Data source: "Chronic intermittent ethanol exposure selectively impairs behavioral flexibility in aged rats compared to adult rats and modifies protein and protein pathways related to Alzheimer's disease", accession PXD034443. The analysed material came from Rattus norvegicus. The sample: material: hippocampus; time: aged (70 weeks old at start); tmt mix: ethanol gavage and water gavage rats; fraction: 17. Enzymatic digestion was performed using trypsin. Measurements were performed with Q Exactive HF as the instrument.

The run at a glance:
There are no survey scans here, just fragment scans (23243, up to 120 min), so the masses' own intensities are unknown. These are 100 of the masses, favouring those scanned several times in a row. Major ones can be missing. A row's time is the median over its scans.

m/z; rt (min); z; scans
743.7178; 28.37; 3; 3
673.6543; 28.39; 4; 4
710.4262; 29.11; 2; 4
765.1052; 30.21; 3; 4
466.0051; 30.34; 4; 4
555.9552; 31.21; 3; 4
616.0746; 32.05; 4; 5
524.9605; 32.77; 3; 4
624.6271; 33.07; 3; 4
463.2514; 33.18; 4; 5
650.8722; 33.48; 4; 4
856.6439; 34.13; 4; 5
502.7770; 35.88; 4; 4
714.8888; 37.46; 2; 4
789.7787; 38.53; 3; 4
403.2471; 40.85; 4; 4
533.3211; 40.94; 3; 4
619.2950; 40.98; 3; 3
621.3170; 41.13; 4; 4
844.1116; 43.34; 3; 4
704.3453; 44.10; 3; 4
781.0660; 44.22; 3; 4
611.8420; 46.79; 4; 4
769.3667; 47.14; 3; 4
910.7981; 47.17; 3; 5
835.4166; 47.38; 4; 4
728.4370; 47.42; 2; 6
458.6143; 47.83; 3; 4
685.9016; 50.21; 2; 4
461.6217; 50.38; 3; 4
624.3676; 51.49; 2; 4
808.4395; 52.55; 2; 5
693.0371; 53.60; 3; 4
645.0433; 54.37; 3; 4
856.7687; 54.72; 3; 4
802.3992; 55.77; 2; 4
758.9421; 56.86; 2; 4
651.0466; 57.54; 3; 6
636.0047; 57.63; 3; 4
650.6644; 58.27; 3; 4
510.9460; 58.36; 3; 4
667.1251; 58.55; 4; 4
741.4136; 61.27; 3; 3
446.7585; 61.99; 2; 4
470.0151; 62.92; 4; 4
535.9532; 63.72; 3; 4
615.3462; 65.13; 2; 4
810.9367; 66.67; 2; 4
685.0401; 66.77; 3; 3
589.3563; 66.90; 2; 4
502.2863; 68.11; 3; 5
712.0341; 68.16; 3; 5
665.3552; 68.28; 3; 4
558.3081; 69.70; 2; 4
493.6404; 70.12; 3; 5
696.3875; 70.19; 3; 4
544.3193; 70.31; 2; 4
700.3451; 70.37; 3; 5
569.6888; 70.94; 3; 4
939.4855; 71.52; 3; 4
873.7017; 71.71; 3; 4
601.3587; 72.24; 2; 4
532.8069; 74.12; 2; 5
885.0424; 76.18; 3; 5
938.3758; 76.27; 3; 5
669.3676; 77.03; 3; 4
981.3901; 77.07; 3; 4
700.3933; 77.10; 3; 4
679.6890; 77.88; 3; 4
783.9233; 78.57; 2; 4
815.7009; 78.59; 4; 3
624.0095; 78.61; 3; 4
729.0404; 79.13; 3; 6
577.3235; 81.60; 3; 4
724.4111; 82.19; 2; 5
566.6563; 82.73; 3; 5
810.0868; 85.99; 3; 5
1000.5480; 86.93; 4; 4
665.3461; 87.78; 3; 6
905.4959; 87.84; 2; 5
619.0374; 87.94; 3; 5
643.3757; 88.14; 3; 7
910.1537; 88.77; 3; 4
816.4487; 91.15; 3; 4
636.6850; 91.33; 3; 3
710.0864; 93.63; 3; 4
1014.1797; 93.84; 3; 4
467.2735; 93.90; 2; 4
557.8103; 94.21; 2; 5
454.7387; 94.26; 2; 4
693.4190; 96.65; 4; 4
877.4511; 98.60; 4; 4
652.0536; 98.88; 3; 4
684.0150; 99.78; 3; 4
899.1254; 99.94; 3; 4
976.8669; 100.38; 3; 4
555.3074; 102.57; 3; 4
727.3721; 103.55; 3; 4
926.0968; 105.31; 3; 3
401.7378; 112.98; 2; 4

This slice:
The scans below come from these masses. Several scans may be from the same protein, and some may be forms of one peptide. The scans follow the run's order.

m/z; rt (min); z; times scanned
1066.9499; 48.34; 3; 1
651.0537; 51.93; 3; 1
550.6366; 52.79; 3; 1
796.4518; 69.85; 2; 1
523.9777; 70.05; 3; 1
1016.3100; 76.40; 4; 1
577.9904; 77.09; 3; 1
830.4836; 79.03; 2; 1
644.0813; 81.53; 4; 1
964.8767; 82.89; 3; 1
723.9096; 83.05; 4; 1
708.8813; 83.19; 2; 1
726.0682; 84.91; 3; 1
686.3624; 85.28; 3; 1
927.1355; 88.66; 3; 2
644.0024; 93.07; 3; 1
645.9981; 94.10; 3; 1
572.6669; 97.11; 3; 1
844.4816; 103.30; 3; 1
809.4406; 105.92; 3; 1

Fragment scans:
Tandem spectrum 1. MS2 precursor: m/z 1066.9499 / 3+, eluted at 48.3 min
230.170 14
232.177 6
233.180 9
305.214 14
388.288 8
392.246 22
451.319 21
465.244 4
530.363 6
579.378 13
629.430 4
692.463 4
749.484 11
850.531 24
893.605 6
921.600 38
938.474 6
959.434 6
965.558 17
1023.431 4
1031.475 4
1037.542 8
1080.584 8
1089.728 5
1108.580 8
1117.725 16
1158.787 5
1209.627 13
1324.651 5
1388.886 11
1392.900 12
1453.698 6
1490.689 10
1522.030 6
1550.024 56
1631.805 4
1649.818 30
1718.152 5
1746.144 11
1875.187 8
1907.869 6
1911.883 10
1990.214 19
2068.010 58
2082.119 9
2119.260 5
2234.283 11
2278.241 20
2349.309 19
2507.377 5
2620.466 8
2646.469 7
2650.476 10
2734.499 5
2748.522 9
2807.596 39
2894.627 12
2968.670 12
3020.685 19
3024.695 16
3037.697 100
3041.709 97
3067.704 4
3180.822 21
Best match: (tmtpro)-SPK(tmtpro)PVK(tmtpro)PVEDEDDTGLQK(tmtpro)
Estimated confidence: 99%
Source protein: Protocadherin 1 (Pcdh1, A0A8I5XVV3)
Peak identities:
b6: 1550.024
y17: 2807.596
b3: 921.600
y12: 1649.818
y5: 850.531
b1: 392.246
y1: 451.319
y15: 2278.241
b13: 2349.309
b10: 1990.214
y6: 965.558
b5: 1117.725
whole tag: 305.214
y8: 1209.627
y2: 579.378
b12: 2234.283
y4: 749.484
b8: 1746.144
b17: 2748.522
y13: 2082.119
b9: 1875.187
y7: 1080.584
b16: 2620.466
y10: 1453.698
a3: 893.605
a6: 1522.030
int. PK(tmtpro): 530.363
y9: 1324.651
b15: 2507.377
int. PK(tmtpro)PVK(tmtpro): 1158.787
a5: 1089.728
b11: 2119.260
a8: 1718.152
int. K(tmtpro)PV: 629.430
y12-H2O: 1631.805
y3: 692.463

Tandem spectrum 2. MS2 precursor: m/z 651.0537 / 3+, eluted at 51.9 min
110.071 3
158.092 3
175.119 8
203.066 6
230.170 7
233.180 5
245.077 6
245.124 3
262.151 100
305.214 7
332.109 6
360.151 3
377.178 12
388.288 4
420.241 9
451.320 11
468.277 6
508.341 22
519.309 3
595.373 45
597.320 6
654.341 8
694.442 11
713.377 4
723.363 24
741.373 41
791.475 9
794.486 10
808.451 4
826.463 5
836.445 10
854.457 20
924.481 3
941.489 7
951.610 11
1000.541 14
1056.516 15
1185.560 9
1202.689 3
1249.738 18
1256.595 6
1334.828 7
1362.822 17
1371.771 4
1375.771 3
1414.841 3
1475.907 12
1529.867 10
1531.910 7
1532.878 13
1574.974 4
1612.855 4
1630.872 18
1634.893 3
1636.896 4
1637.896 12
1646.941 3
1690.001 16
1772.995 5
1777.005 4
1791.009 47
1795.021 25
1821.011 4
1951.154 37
Best match: (tmtpro)-DVK(tmtpro)PSNILVN(deam)SR
Estimated confidence: 99%
Source protein: Dual specificity mitogen-activated protein kinase kinase 1 (Map2k1, Q01986) (or a close relative)
Peak identities:
y2: 262.151
precursor: 1951.154
b6: 1249.738
b7: 1362.822
b10: 1690.001
y9: 1000.541
y3: 377.178
b8: 1475.907
b3: 951.610
b1: 420.241
y1: 175.119
whole tag: 305.214
y11: 1531.910
a7: 1334.828
b9: 1574.974
y2-NH3: 245.124
b2: 519.309
y3-NH3: 360.151
y1-NH3: 158.092
y10-H2O: 1414.841

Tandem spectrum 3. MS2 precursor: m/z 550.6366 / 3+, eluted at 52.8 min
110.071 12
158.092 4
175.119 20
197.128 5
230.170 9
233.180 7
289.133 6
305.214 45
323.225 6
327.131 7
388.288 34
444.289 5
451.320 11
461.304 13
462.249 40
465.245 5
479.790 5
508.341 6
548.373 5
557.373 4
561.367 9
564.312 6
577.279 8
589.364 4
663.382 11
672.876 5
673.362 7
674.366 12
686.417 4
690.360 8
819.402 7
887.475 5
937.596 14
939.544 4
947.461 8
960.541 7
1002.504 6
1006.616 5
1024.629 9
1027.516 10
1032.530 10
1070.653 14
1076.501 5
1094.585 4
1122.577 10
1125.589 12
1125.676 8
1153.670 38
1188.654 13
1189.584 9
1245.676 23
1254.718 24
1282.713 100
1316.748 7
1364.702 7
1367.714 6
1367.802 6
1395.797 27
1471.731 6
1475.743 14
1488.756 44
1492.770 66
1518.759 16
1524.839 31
Best match: (tmtpro)-RLEQEIDGVMR
Estimated confidence: 99%
Source protein: Voltage-dependent calcium channel subunit alpha-2/delta-2 (Cacna2d2, Q8CFG6)
Peak identities:
whole tag: 305.214
y4: 462.249
b8: 1245.676
y1: 175.119
b7: 1188.654
y10: 1189.584
y5: 577.279
y6: 690.360
y8: 947.461
b5: 960.541
y7: 819.402
y2-NH3: 289.133
b9++: 672.876
y9: 1076.501
b2-NH3: 557.373
y1-NH3: 158.092
b3-NH3: 686.417

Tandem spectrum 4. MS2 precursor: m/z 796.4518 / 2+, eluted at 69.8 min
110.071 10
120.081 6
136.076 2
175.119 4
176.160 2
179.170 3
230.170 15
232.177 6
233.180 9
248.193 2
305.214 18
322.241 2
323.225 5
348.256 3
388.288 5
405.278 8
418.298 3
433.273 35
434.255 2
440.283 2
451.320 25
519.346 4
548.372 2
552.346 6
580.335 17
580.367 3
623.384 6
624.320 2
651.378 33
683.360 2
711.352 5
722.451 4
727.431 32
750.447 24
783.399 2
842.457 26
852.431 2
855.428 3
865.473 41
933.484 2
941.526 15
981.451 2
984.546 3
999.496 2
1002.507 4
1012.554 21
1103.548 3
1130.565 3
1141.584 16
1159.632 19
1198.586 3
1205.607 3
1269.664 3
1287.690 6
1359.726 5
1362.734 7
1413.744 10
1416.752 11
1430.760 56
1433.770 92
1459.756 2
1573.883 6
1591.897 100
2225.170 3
Best match: (tmtpro)-QFAVDFEK(tmtpro)
Estimated confidence: 99%
Source protein: Dynamin-1 (Dnm1, P21575) (or a close relative)
Peak identities:
precursor: 1591.897
b5: 865.473
b1: 433.273
b3: 651.378
y3: 727.431
y4: 842.457
y1: 451.320
b4: 750.447
y7: 1159.632
whole tag: 305.214
b2: 580.335
b7: 1141.584
y5: 941.526
a1: 405.278
F immonium: 120.081
a3: 623.384
a2: 552.346
a4: 722.451
y2: 580.367

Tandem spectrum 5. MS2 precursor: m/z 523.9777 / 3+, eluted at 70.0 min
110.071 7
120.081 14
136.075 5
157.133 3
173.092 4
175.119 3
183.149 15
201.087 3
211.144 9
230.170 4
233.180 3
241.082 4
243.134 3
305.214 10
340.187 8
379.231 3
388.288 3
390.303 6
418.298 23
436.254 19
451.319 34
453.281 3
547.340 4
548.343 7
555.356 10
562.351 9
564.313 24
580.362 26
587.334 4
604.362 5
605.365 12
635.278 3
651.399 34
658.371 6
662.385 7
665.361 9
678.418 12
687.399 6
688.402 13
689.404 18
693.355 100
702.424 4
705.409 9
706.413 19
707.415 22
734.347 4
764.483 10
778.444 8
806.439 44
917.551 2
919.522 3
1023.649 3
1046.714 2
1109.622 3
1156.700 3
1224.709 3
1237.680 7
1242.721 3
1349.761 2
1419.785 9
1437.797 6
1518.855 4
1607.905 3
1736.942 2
Best match: (tmtpro)-MQELLAEK(tmtpro)
Estimated confidence: 99%
Source protein: Pleckstrin homology domain-containing family D member 1 (Plekhd1, B1WBU8)
Peak identities:
b3: 693.355
b4: 806.439
y1: 451.319
y3: 651.399
y2: 580.362
b2: 564.313
b1: 436.254
whole tag: 305.214
y4: 764.483
a3: 665.361
y2-H2O: 562.351
a4: 778.444
int. AE-CO: 173.092
b5: 919.522
int. AE: 201.087
int. EL: 243.134

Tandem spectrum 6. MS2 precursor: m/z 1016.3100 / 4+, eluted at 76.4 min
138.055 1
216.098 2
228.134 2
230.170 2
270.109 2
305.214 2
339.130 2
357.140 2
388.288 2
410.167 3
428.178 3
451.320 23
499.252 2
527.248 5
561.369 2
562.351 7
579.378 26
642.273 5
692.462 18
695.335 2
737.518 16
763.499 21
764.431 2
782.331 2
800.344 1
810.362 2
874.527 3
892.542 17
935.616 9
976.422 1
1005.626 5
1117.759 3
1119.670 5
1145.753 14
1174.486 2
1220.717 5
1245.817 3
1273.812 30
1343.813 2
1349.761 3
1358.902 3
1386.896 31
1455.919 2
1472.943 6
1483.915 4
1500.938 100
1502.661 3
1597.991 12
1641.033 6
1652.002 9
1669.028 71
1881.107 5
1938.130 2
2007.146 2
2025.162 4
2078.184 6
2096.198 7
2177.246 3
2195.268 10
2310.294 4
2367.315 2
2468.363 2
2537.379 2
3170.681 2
Best match: (tmtpro)-K(tmtpro)PTPIQLNPAPDGSAVN(deam)GTSSAETNLEALQK(tmtpro)
Estimated confidence: 98%
Source protein: Dual specificity mitogen-activated protein kinase kinase 1 (Map2k1, Q01986)
Peak identities:
b8: 1500.938
b10: 1669.028
b7: 1386.896
b6: 1273.812
y2: 579.378
y1: 451.320
y4: 763.499
y3: 692.462
y5: 892.542
b1: 737.518
b5: 1145.753
b9: 1597.991
b16: 2195.268
b10-NH3: 1652.002
b3: 935.616
b15: 2096.198
y2-NH3: 562.351
b15-H2O: 2078.184
a8: 1472.943
a10: 1641.033
y6: 1005.626
y7: 1119.670
int. PDGSAV: 527.248
y8: 1220.717
b12: 1881.107
b14: 2025.162
b17: 2310.294
b8-NH3: 1483.915
a6: 1245.817
y5-H2O: 874.527
y9: 1349.761
a5: 1117.759
a7: 1358.902
int. PDGSA: 428.178
b16-H2O: 2177.246
whole tag: 305.214
b13: 1938.130
b19: 2468.363
int. PDG: 270.109
b14-H2O: 2007.146
y2-H2O: 561.369
int. LN: 228.134
int. TN: 216.098
b26: 3170.681
b18: 2367.315
int. PDGS: 357.140
b20-H2O: 2537.379

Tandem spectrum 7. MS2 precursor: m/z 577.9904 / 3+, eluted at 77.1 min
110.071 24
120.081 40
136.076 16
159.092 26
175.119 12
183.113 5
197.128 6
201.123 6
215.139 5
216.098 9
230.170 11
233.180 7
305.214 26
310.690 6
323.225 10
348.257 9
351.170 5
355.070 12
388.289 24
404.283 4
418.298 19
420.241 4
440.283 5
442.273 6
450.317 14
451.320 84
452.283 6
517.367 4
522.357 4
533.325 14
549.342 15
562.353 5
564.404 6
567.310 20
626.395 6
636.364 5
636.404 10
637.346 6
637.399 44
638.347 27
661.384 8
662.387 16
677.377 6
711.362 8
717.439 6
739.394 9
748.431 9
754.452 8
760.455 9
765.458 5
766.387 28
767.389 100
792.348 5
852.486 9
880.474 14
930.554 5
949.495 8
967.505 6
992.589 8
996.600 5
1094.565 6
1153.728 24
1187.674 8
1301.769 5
Best match: (tmtpro)-FDAEISQWK(tmtpro)
Estimated confidence: 99%
Source protein: E3 SUMO-protein ligase RanBP2 (Ranbp2, A0A8I5YC36)
Peak identities:
b4: 767.389
y1: 451.320
y2: 637.399
F immonium: 120.081
b3: 638.347
W immonium: 159.092
whole tag: 305.214
b2: 567.310
b5: 880.474
a4: 739.394
int. SQ: 216.098
y4: 852.486
y3-NH3: 748.431
b6-H2O: 949.495
b1: 452.283
b6: 967.505
int. IS: 201.123
y2-NH3++: 310.690
y3: 765.458
int. IS-H2O: 183.113

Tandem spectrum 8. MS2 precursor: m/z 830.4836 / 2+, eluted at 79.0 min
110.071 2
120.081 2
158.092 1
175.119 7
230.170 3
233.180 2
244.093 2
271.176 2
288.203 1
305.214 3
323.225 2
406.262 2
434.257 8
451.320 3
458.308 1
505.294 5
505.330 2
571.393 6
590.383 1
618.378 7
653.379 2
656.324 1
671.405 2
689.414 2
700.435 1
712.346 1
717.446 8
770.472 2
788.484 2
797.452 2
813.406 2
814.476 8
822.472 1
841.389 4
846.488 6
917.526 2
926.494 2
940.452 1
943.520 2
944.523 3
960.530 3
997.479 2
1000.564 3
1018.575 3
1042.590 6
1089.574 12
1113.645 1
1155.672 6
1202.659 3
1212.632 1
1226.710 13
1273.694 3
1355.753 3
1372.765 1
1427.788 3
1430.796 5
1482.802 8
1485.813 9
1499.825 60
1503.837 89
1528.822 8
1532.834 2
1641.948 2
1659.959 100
Best match: (tmtpro)-EALVENEIAVLR
Estimated confidence: 99%
Source protein: Calcium/calmodulin-dependent protein kinase type 1B (Pnck, O70150)
Peak identities:
precursor: 1659.959
y11: 1226.710
b7: 1089.574
b4: 717.446
b1: 434.257
y7: 814.476
y1: 175.119
b3: 618.378
b5: 846.488
y9: 1042.590
y5: 571.393
y10: 1155.672
b2: 505.294
b8: 1202.659
whole tag: 305.214
b6: 960.530
b9: 1273.694
y8-NH3: 926.494
y8: 943.520
y2-NH3: 271.176
y7-NH3: 797.452
a1: 406.262
y4: 458.308
b10: 1372.765
a3: 590.383
y6: 700.435
y1-NH3: 158.092
y2: 288.203

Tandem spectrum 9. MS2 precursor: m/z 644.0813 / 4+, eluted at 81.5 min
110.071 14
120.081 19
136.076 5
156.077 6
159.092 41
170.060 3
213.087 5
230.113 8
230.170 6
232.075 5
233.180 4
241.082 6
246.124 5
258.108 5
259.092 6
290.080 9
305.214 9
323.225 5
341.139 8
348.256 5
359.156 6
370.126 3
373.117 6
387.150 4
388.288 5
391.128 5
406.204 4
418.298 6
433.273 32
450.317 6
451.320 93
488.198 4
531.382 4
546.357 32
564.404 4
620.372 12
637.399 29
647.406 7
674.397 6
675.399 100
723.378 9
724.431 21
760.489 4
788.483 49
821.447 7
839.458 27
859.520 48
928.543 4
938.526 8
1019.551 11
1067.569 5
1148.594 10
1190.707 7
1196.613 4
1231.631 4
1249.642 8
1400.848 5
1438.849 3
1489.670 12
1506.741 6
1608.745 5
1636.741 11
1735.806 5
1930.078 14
Best match: (tmtpro)-QLELAC(cam)ETQEEVDSWK(tmtpro)
Estimated confidence: 99%
Source protein: Dynamin-1 (Dnm1, P21575)
Peak identities:
b3: 675.399
y1: 451.320
b4: 788.483
b5: 859.520
W immonium: 159.092
b1: 433.273
b2: 546.357
y2: 637.399
y4: 839.458
y3: 724.431
y2-NH3: 620.372
b6: 1019.551
b7: 1148.594
whole tag: 305.214
int. C(cam)E: 290.080
y5: 938.526
int. TQ: 230.113
b8: 1249.642
a3: 647.406
y4-H2O: 821.447
int. EE-H2O: 241.082
int. C(cam)ET-H2O: 373.117
b10: 1506.741
int. ETQ: 359.156
int. EE: 259.092
y6: 1067.569
int. C(cam)ET: 391.128
int. AC(cam): 232.075
int. QE: 258.108
int. ETQE: 488.198
a4: 760.489
int. QEE: 387.150
b8-H2O: 1231.631
y7: 1196.613

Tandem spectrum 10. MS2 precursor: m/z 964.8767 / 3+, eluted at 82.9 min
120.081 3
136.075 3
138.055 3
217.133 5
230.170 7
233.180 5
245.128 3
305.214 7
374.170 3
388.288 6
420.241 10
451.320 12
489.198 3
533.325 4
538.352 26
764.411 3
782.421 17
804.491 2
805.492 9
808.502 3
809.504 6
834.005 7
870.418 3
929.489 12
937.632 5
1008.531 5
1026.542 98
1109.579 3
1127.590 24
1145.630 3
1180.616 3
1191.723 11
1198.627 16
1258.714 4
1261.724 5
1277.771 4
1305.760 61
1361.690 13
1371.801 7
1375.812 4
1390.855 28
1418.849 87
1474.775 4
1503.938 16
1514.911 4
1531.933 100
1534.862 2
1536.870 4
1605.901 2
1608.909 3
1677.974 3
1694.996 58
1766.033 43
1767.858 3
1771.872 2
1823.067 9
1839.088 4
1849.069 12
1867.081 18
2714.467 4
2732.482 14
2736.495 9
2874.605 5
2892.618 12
Best match: (tmtpro)-DLK(tmtpro)PENLLYATPFEDSK(tmtpro)
Estimated confidence: 99%
Source protein: Calcium/calmodulin-dependent protein kinase type 1B (Pnck, O70150)
Peak identities:
b8: 1531.933
y6: 1026.542
b7: 1418.849
b6: 1305.760
b9: 1694.996
b10: 1766.033
a7: 1390.855
y2: 538.352
y7: 1127.590
b11: 1867.081
y4: 782.421
a8: 1503.938
y8: 1198.627
y9: 1361.690
y5: 929.489
b11-H2O: 1849.069
precursor: 2892.618
y1: 451.320
b5: 1191.723
b1: 420.241
whole tag: 305.214
y6-H2O: 1008.531
a3: 937.632
int. PF-CO: 217.133
y10: 1474.775
a11: 1839.088
b8-NH3: 1514.911
b2: 533.325
a6: 1277.771
int. PF: 245.128
b9-NH3: 1677.974
y4-H2O: 764.411
y7-H2O: 1109.579
F immonium: 120.081
y8-H2O: 1180.616
int. PFED: 489.198
int. PFE: 374.170
Y immonium: 136.075

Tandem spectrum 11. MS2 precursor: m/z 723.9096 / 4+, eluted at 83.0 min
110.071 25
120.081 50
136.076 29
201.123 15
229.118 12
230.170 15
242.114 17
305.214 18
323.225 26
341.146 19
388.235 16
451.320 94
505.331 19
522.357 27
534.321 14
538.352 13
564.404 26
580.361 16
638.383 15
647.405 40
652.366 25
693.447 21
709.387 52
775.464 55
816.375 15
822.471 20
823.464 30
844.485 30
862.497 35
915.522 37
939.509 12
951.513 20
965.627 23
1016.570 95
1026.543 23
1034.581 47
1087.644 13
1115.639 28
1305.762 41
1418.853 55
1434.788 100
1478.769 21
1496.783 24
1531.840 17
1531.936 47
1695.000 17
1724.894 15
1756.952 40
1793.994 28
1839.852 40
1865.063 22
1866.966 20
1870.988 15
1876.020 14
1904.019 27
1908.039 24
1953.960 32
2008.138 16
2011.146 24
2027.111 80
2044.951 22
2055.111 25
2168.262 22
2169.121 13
Same neutral mass as scan 10, in a different charge state and at about the same time. Shared peaks include scan 10's b6, b7, b8, b9, y1, y2 and y6.
Best match: (tmtpro)-DLK(tmtpro)PENLLYATPFEDSK(tmtpro)
Estimated confidence: 99%
Source protein: Calcium/calmodulin-dependent protein kinase type 1B (Pnck, O70150)
Peak identities:
y1: 451.320
b7: 1418.853
F immonium: 120.081
b8: 1531.936
b6: 1305.762
Y immonium: 136.076
b3: 965.627
y6: 1026.543
a2: 505.331
int. PEN: 341.146
whole tag: 305.214
b9: 1695.000
y2: 538.352

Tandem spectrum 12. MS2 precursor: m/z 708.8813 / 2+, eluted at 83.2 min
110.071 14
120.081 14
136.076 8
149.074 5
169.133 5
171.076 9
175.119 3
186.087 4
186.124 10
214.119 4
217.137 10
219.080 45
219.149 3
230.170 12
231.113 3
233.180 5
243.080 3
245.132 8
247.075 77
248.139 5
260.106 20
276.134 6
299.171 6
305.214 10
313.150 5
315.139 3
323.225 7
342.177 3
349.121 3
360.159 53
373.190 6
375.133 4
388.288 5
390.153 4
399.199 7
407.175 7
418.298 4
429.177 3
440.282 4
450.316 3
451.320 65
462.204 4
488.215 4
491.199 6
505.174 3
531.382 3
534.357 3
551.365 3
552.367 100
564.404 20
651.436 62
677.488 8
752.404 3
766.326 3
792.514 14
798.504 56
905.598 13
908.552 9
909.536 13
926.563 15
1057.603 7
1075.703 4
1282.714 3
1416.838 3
Best match: DMLMQFVTK(tmtpro)
Estimated confidence: 99%
Source protein: Dynamin-1 (Dnm1, P21575)
Peak identities:
y2: 552.367
b2: 247.075
y1: 451.320
y3: 651.436
y4: 798.504
b3: 360.159
a2: 219.080
int. MQ: 260.106
y5: 926.563
F immonium: 120.081
y5-NH3: 909.536
int. ML-CO: 217.137
whole tag: 305.214
y5-H2O: 908.552
int. ML: 245.132
int. MQF: 407.175
y6: 1057.603
int. LMQ: 373.190
int. QF: 276.134
b4: 491.199
int. QF-CO: 248.139
b6: 766.326
y2-H2O: 534.357

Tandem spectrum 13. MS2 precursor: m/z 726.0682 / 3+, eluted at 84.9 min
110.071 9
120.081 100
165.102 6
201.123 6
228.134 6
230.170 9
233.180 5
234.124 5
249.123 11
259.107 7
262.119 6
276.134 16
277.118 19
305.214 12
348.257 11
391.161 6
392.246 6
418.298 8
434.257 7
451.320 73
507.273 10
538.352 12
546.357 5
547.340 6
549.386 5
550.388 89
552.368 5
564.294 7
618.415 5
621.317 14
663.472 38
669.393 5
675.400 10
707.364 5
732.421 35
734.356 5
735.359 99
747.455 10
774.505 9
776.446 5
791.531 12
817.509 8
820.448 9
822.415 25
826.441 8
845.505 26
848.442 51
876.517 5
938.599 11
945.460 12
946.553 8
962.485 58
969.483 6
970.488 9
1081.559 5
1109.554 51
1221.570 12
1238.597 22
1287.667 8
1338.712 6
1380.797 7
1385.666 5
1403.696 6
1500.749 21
Best match: (tmtpro)-SDGGNLNFEFQIVK(tmtpro)
Estimated confidence: 99%
Source protein: E3 SUMO-protein ligase RanBP2 (Ranbp2, A0A8I5YC36)
Peak identities:
F immonium: 120.081
b5: 735.359
y2: 550.388
y1: 451.320
b7: 962.485
b6: 848.442
b8: 1109.554
y3: 663.472
b9: 1238.597
int. FE: 277.118
int. FQ: 276.134
b4: 621.317
y4: 791.531
b9-NH3: 1221.570
whole tag: 305.214
b7-NH3: 945.460
y5: 938.599
int. FE-CO: 249.123
b2: 507.273
a6: 820.448
y4-NH3: 774.505
b3: 564.294
int. FE-H2O: 259.107
int. NL: 228.134
int. NFE: 391.161
int. NF: 262.119
b1: 392.246
b10: 1385.666
a5: 707.364
int. NF-CO: 234.124
a8: 1081.559

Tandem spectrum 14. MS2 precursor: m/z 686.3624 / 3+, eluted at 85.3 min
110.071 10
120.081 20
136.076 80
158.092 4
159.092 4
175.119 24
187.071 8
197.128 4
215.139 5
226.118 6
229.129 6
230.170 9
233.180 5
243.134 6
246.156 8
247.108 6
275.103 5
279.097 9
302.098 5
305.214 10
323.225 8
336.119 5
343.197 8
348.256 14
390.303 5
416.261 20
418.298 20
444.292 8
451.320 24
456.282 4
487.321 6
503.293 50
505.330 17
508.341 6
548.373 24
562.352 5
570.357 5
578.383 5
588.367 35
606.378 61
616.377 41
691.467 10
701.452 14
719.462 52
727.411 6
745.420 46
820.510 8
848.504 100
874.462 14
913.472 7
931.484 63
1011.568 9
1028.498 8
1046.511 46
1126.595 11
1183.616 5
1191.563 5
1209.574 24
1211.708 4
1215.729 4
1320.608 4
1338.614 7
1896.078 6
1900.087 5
Best match: (tmtpro)-LSTLEYDGEEISGLAR
Estimated confidence: 99%
Source protein: Semaphorin 6D (Sema6d, A0A0G2JZC4)
Peak identities:
b5: 848.504
Y immonium: 136.076
y9: 931.484
b3: 606.378
b4: 719.462
y5: 503.293
y10: 1046.511
y7: 745.420
y6: 616.377
b3-H2O: 588.367
y1: 175.119
y11: 1209.574
b1: 418.298
y4: 416.261
b2: 505.330
y8: 874.462
b4-H2O: 701.452
b7: 1126.595
a4: 691.467
whole tag: 305.214
int. YD: 279.097
b6: 1011.568
y2: 246.156
a5: 820.510
y10-H2O: 1028.498
int. GE: 187.071
y12: 1338.614
y9-H2O: 913.472
int. LE: 243.134
y2-NH3: 229.129
y7-H2O: 727.411
b2-H2O: 487.321
y11-H2O: 1191.563
a3: 578.383
b8: 1183.616
int. DGE: 302.098
int. YDG: 336.119
a1: 390.303
int. TL: 215.139
y1-NH3: 158.092
int. TL-H2O: 197.128
y12-H2O: 1320.608

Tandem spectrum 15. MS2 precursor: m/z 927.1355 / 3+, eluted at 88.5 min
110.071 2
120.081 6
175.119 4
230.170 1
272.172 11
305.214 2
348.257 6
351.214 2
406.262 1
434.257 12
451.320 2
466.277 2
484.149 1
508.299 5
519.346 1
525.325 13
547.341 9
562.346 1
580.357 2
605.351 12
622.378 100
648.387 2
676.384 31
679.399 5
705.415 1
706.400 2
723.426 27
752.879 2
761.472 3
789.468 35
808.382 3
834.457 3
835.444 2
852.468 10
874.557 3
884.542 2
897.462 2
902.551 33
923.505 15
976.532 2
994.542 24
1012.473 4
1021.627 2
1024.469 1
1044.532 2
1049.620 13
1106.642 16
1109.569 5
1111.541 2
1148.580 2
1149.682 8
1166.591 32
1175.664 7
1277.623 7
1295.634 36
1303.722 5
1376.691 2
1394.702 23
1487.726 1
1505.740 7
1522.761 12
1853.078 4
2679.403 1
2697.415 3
Best match: (tmtpro)-ELELLFGC(triox)QVEGDAAETPPRPR
Estimated confidence: 90%
Source protein: Dual specificity mitogen-activated protein kinase kinase 1 (Map2k1, Q01986)
Peak identities:
y5: 622.378
y12: 1295.634
b4: 789.468
b5: 902.551
y11: 1166.591
b3: 676.384
y6: 723.426
y9: 994.542
y13: 1394.702
b7: 1106.642
y8: 923.505
b6: 1049.620
y4: 525.325
y14: 1522.761
y5-NH3: 605.351
b1: 434.257
y2: 272.172
y7: 852.468
b2: 547.341
y12-H2O: 1277.623
y14-NH3: 1505.740
F immonium: 120.081
y10: 1109.569
y4-NH3: 508.299
y1: 175.119
a4: 761.472
y7-H2O: 834.457
a5: 874.557
y11-H2O: 1148.580
a3: 648.387
y6-NH3: 706.400
whole tag: 305.214
y14-H2O++: 752.879
y13-H2O: 1376.691
y9-H2O: 976.532
a6: 1021.627
int. PPR: 351.214
b5-H2O: 884.542
y7-NH3: 835.444
a2: 519.346
y6-H2O: 705.415
a1: 406.262
int. FGC(triox)Q: 484.149

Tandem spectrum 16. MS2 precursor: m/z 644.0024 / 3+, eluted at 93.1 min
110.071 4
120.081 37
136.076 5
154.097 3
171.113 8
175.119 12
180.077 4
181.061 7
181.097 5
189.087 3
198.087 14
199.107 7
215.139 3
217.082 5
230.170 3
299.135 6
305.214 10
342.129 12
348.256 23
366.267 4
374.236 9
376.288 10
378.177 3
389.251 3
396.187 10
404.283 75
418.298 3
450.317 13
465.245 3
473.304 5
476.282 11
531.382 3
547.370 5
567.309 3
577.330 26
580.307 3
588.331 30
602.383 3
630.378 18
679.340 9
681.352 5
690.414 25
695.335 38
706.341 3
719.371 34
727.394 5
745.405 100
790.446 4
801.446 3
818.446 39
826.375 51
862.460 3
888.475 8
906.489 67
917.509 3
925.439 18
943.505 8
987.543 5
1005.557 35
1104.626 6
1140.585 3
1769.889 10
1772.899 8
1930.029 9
Best match: (tmtpro)-C(cam)VDM(ox)VVSELTSTIR
Estimated confidence: 99%
Source protein: Dynamin-1 (Dnm1, P21575)
Peak identities:
y8: 906.489
b4: 826.375
y9: 1005.557
y5: 577.330
y6: 690.414
b5: 925.439
y1: 175.119
y4: 476.282
whole tag: 305.214
b3: 679.340
y8-H2O: 888.475
y10: 1104.626
y9-H2O: 987.543
b1: 465.245
y3: 389.251
y7-H2O: 801.446

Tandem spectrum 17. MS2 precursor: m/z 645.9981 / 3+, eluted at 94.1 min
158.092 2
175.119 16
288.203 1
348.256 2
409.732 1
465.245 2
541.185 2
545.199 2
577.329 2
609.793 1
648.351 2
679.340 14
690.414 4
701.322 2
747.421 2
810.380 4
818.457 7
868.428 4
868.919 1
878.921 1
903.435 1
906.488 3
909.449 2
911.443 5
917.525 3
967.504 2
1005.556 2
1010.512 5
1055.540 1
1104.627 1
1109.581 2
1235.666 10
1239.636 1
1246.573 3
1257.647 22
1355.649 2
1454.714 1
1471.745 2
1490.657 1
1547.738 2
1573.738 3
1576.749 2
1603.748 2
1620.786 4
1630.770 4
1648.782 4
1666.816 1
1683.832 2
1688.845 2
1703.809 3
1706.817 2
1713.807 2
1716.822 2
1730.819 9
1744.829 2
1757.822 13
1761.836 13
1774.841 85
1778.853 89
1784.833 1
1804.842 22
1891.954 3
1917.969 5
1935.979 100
Best match: (tmtpro)-C(cam)VDMVVSELTSTIR + a sodium ion in place of a proton (+21.982 Da) (site open)
Estimated confidence: 40%
Not ruled out: other, 60%
Source protein: Dynamin-1 (Dnm1, P21575), if the peptide is right
Peak identities:
precursor: 1935.979
y1: 175.119
y11: 1235.666
y6: 690.414
b12: 1648.782
b12-H2O: 1630.770
a12: 1620.786
b8: 1246.573
y8: 906.488
y12-NH3: 1355.649
b11: 1547.738
b1: 465.245
b3: 701.322
y13: 1471.745
y9: 1005.556
y5: 577.329
y1-NH3: 158.092
y13-NH3: 1454.714
y2: 288.203
y10: 1104.627

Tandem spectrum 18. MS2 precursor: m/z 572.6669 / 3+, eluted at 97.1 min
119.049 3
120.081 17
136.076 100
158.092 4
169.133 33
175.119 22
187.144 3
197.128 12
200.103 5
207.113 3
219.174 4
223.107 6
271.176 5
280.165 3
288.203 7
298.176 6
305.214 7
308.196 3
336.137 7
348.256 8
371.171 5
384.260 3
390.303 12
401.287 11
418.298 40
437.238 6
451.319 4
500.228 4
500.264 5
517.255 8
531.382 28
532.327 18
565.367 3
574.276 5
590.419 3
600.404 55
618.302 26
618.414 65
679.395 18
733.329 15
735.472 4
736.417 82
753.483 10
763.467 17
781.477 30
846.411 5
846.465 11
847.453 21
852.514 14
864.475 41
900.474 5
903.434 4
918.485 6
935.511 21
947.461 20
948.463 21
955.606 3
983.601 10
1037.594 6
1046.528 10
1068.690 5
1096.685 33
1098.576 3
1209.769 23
Best match: (tmtpro)-IISYAQGFMLLR
Estimated confidence: 99%
Source protein: 6-phosphogluconate dehydrogenase, decarboxylating (Pgd, P85968)
Peak identities:
Y immonium: 136.076
y6: 736.417
b3: 618.414
b3-H2O: 600.404
y7: 864.475
b1: 418.298
b4: 781.477
b2: 531.382
y1: 175.119
y8: 935.511
y7-NH3: 847.453
y4: 532.327
y5: 679.395
F immonium: 120.081
b4-H2O: 763.467
b5: 852.514
a1: 390.303
y3: 401.287
a4: 753.483
y2: 288.203
whole tag: 305.214
int. GFM: 336.137
y8-NH3: 918.485
b7: 1037.594
y2-NH3: 271.176
int. AQ: 200.103
y1-NH3: 158.092
y3-NH3: 384.260
a3: 590.419
y9: 1098.576

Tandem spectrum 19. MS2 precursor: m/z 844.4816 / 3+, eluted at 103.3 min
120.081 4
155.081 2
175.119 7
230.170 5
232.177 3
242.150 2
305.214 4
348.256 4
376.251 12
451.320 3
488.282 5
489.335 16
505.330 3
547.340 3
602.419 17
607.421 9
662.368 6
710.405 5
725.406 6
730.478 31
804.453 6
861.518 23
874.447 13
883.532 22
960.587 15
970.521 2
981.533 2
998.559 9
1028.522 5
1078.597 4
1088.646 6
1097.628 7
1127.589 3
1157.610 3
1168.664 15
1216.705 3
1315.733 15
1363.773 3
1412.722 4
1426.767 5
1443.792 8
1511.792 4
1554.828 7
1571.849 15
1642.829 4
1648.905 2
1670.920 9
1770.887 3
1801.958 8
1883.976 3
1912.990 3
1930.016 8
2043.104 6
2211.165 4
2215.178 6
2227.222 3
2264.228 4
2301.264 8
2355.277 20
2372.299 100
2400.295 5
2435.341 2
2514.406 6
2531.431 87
Best match: (tmtpro)-ALLQMVQQFAVDFEK(tmtpro)R
Estimated confidence: 99%
Source protein: Dynamin-1 (Dnm1, P21575) (or a close relative)
Peak identities:
precursor: 2531.431
b4: 730.478
b5: 861.518
y4: 883.532
b3: 602.419
b2: 489.335
y7: 1168.664
b6: 960.587
y10: 1571.849
y8: 1315.733
b1: 376.251
y2: 607.421
y5: 998.559
y11: 1670.920
y12: 1801.958
y9: 1443.792
y13: 1930.016
y10-NH3: 1554.828
y1: 175.119
y6: 1097.628
y14: 2043.104
b7: 1088.646
y9-NH3: 1426.767
whole tag: 305.214
F immonium: 120.081
y15++: 1078.597
a1: 348.256
y13-NH3: 1912.990
b8: 1216.705
b9: 1363.773
int. LQ: 242.150
y5-NH3: 981.533
b12: 1648.905

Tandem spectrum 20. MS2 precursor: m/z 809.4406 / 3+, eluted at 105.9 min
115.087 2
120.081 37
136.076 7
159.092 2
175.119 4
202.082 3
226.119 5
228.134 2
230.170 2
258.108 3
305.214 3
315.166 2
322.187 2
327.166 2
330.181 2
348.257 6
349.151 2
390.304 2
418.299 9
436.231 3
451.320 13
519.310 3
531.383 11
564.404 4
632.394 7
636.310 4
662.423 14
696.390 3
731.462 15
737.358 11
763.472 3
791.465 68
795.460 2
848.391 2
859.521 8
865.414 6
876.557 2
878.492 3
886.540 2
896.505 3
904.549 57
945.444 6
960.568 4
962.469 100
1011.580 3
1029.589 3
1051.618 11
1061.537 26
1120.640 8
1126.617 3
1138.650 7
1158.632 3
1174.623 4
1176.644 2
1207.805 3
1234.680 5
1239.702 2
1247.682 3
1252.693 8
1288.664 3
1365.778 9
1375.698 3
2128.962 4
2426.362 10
Best match: (tmtpro)-IIMELFSNIVPQTAENFR
Estimated confidence: 99%
Source protein: E3 SUMO-protein ligase RanBP2 (Ranbp2, A0A8I5YC36)
Peak identities:
y8: 962.469
b4: 791.465
b5: 904.549
F immonium: 120.081
y9: 1061.537
b3: 662.423
b6: 1051.618
b2: 531.383
y6: 737.358
b1: 418.299
b9: 1365.778
b8: 1252.693
b7-H2O: 1120.640
b7: 1138.650
y8-NH3: 945.444
y7: 865.414
b8-H2O: 1234.680
int. PQ: 226.119
y10: 1174.623
y1: 175.119
y5: 636.310
whole tag: 305.214
int. SN: 202.082
y3: 436.231
y12: 1375.698
y11: 1288.664
a4: 763.472
int. PQT: 327.166
y7-NH3: 848.391
a5: 876.557
int. NI: 228.134
y2: 322.187
b5-H2O: 886.540
int. FSN: 349.151
a1: 390.304
int. SNI: 315.166

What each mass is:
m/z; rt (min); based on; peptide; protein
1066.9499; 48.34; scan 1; (tmtpro)-SPK(tmtpro)PVK(tmtpro)PVEDEDDTGLQK(tmtpro); Pcdh1
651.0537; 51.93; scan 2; (tmtpro)-DVK(tmtpro)PSNILVN(deam)SR; Map2k1 (or a close relative)
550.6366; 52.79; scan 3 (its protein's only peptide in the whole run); (tmtpro)-RLEQEIDGVMR; Cacna2d2 (rests on one peptide)
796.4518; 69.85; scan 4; (tmtpro)-QFAVDFEK(tmtpro); Dnm1 (or a close relative)
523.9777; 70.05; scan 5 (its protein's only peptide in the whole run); (tmtpro)-MQELLAEK(tmtpro); Plekhd1 (rests on one peptide)
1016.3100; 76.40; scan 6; (tmtpro)-K(tmtpro)PTPIQLNPAPDGSAVN(deam)GTSSAETNLEALQK(tmtpro); Map2k1
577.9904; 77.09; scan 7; (tmtpro)-FDAEISQWK(tmtpro); Ranbp2
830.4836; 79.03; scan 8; (tmtpro)-EALVENEIAVLR; Pnck
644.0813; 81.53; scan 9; (tmtpro)-QLELAC(cam)ETQEEVDSWK(tmtpro); Dnm1
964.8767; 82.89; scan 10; (tmtpro)-DLK(tmtpro)PENLLYATPFEDSK(tmtpro); Pnck
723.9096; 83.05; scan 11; (tmtpro)-DLK(tmtpro)PENLLYATPFEDSK(tmtpro); Pnck
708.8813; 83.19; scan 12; DMLMQFVTK(tmtpro); Dnm1
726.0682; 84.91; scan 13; (tmtpro)-SDGGNLNFEFQIVK(tmtpro); Ranbp2
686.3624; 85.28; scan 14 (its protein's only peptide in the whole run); (tmtpro)-LSTLEYDGEEISGLAR; Sema6d (rests on one peptide)
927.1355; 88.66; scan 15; (tmtpro)-ELELLFGC(triox)QVEGDAAETPPRPR; Map2k1
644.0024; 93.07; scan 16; (tmtpro)-C(cam)VDM(ox)VVSELTSTIR; Dnm1
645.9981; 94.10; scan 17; (tmtpro)-C(cam)VDMVVSELTSTIR plus a sodium ion in place of a proton (+21.982 Da), site not determined (only a guess); Dnm1, if the peptide is right
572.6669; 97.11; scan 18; (tmtpro)-IISYAQGFMLLR; Pgd
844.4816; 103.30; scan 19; (tmtpro)-ALLQMVQQFAVDFEK(tmtpro)R; Dnm1 (or a close relative)
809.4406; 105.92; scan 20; (tmtpro)-IIMELFSNIVPQTAENFR; Ranbp2

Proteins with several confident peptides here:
- Scans 2, 6 and 15: 3 peptides of Dual specificity mitogen-activated protein kinase kinase 1 (Map2k1, Q01986). These scans cover residues 5-35, 190-201 and 270-291 of its 393 residues. 1 of the peptides could also come from a close relative.
- Scans 4, 9, 12, 16 and 19: 5 peptides of Dynamin-1 (Dnm1, P21575). These scans cover residues 158-166, 328-343, 427-440 and 602-617 of its 864 residues. 2 of the peptides could also come from a close relative. Scan 17 may belong here too.
- Scans 7, 13 and 20: 3 peptides of E3 SUMO-protein ligase RanBP2 (Ranbp2, A0A8I5YC36). These scans cover residues 1331-1344, 1920-1928 and 2970-2987 of its 3114 residues.
- Scans 8, 10 and 11: 2 peptides of Calcium/calmodulin-dependent protein kinase type 1B (Pnck, O70150). These scans cover residues 55-66 and 136-152 of its 343 residues.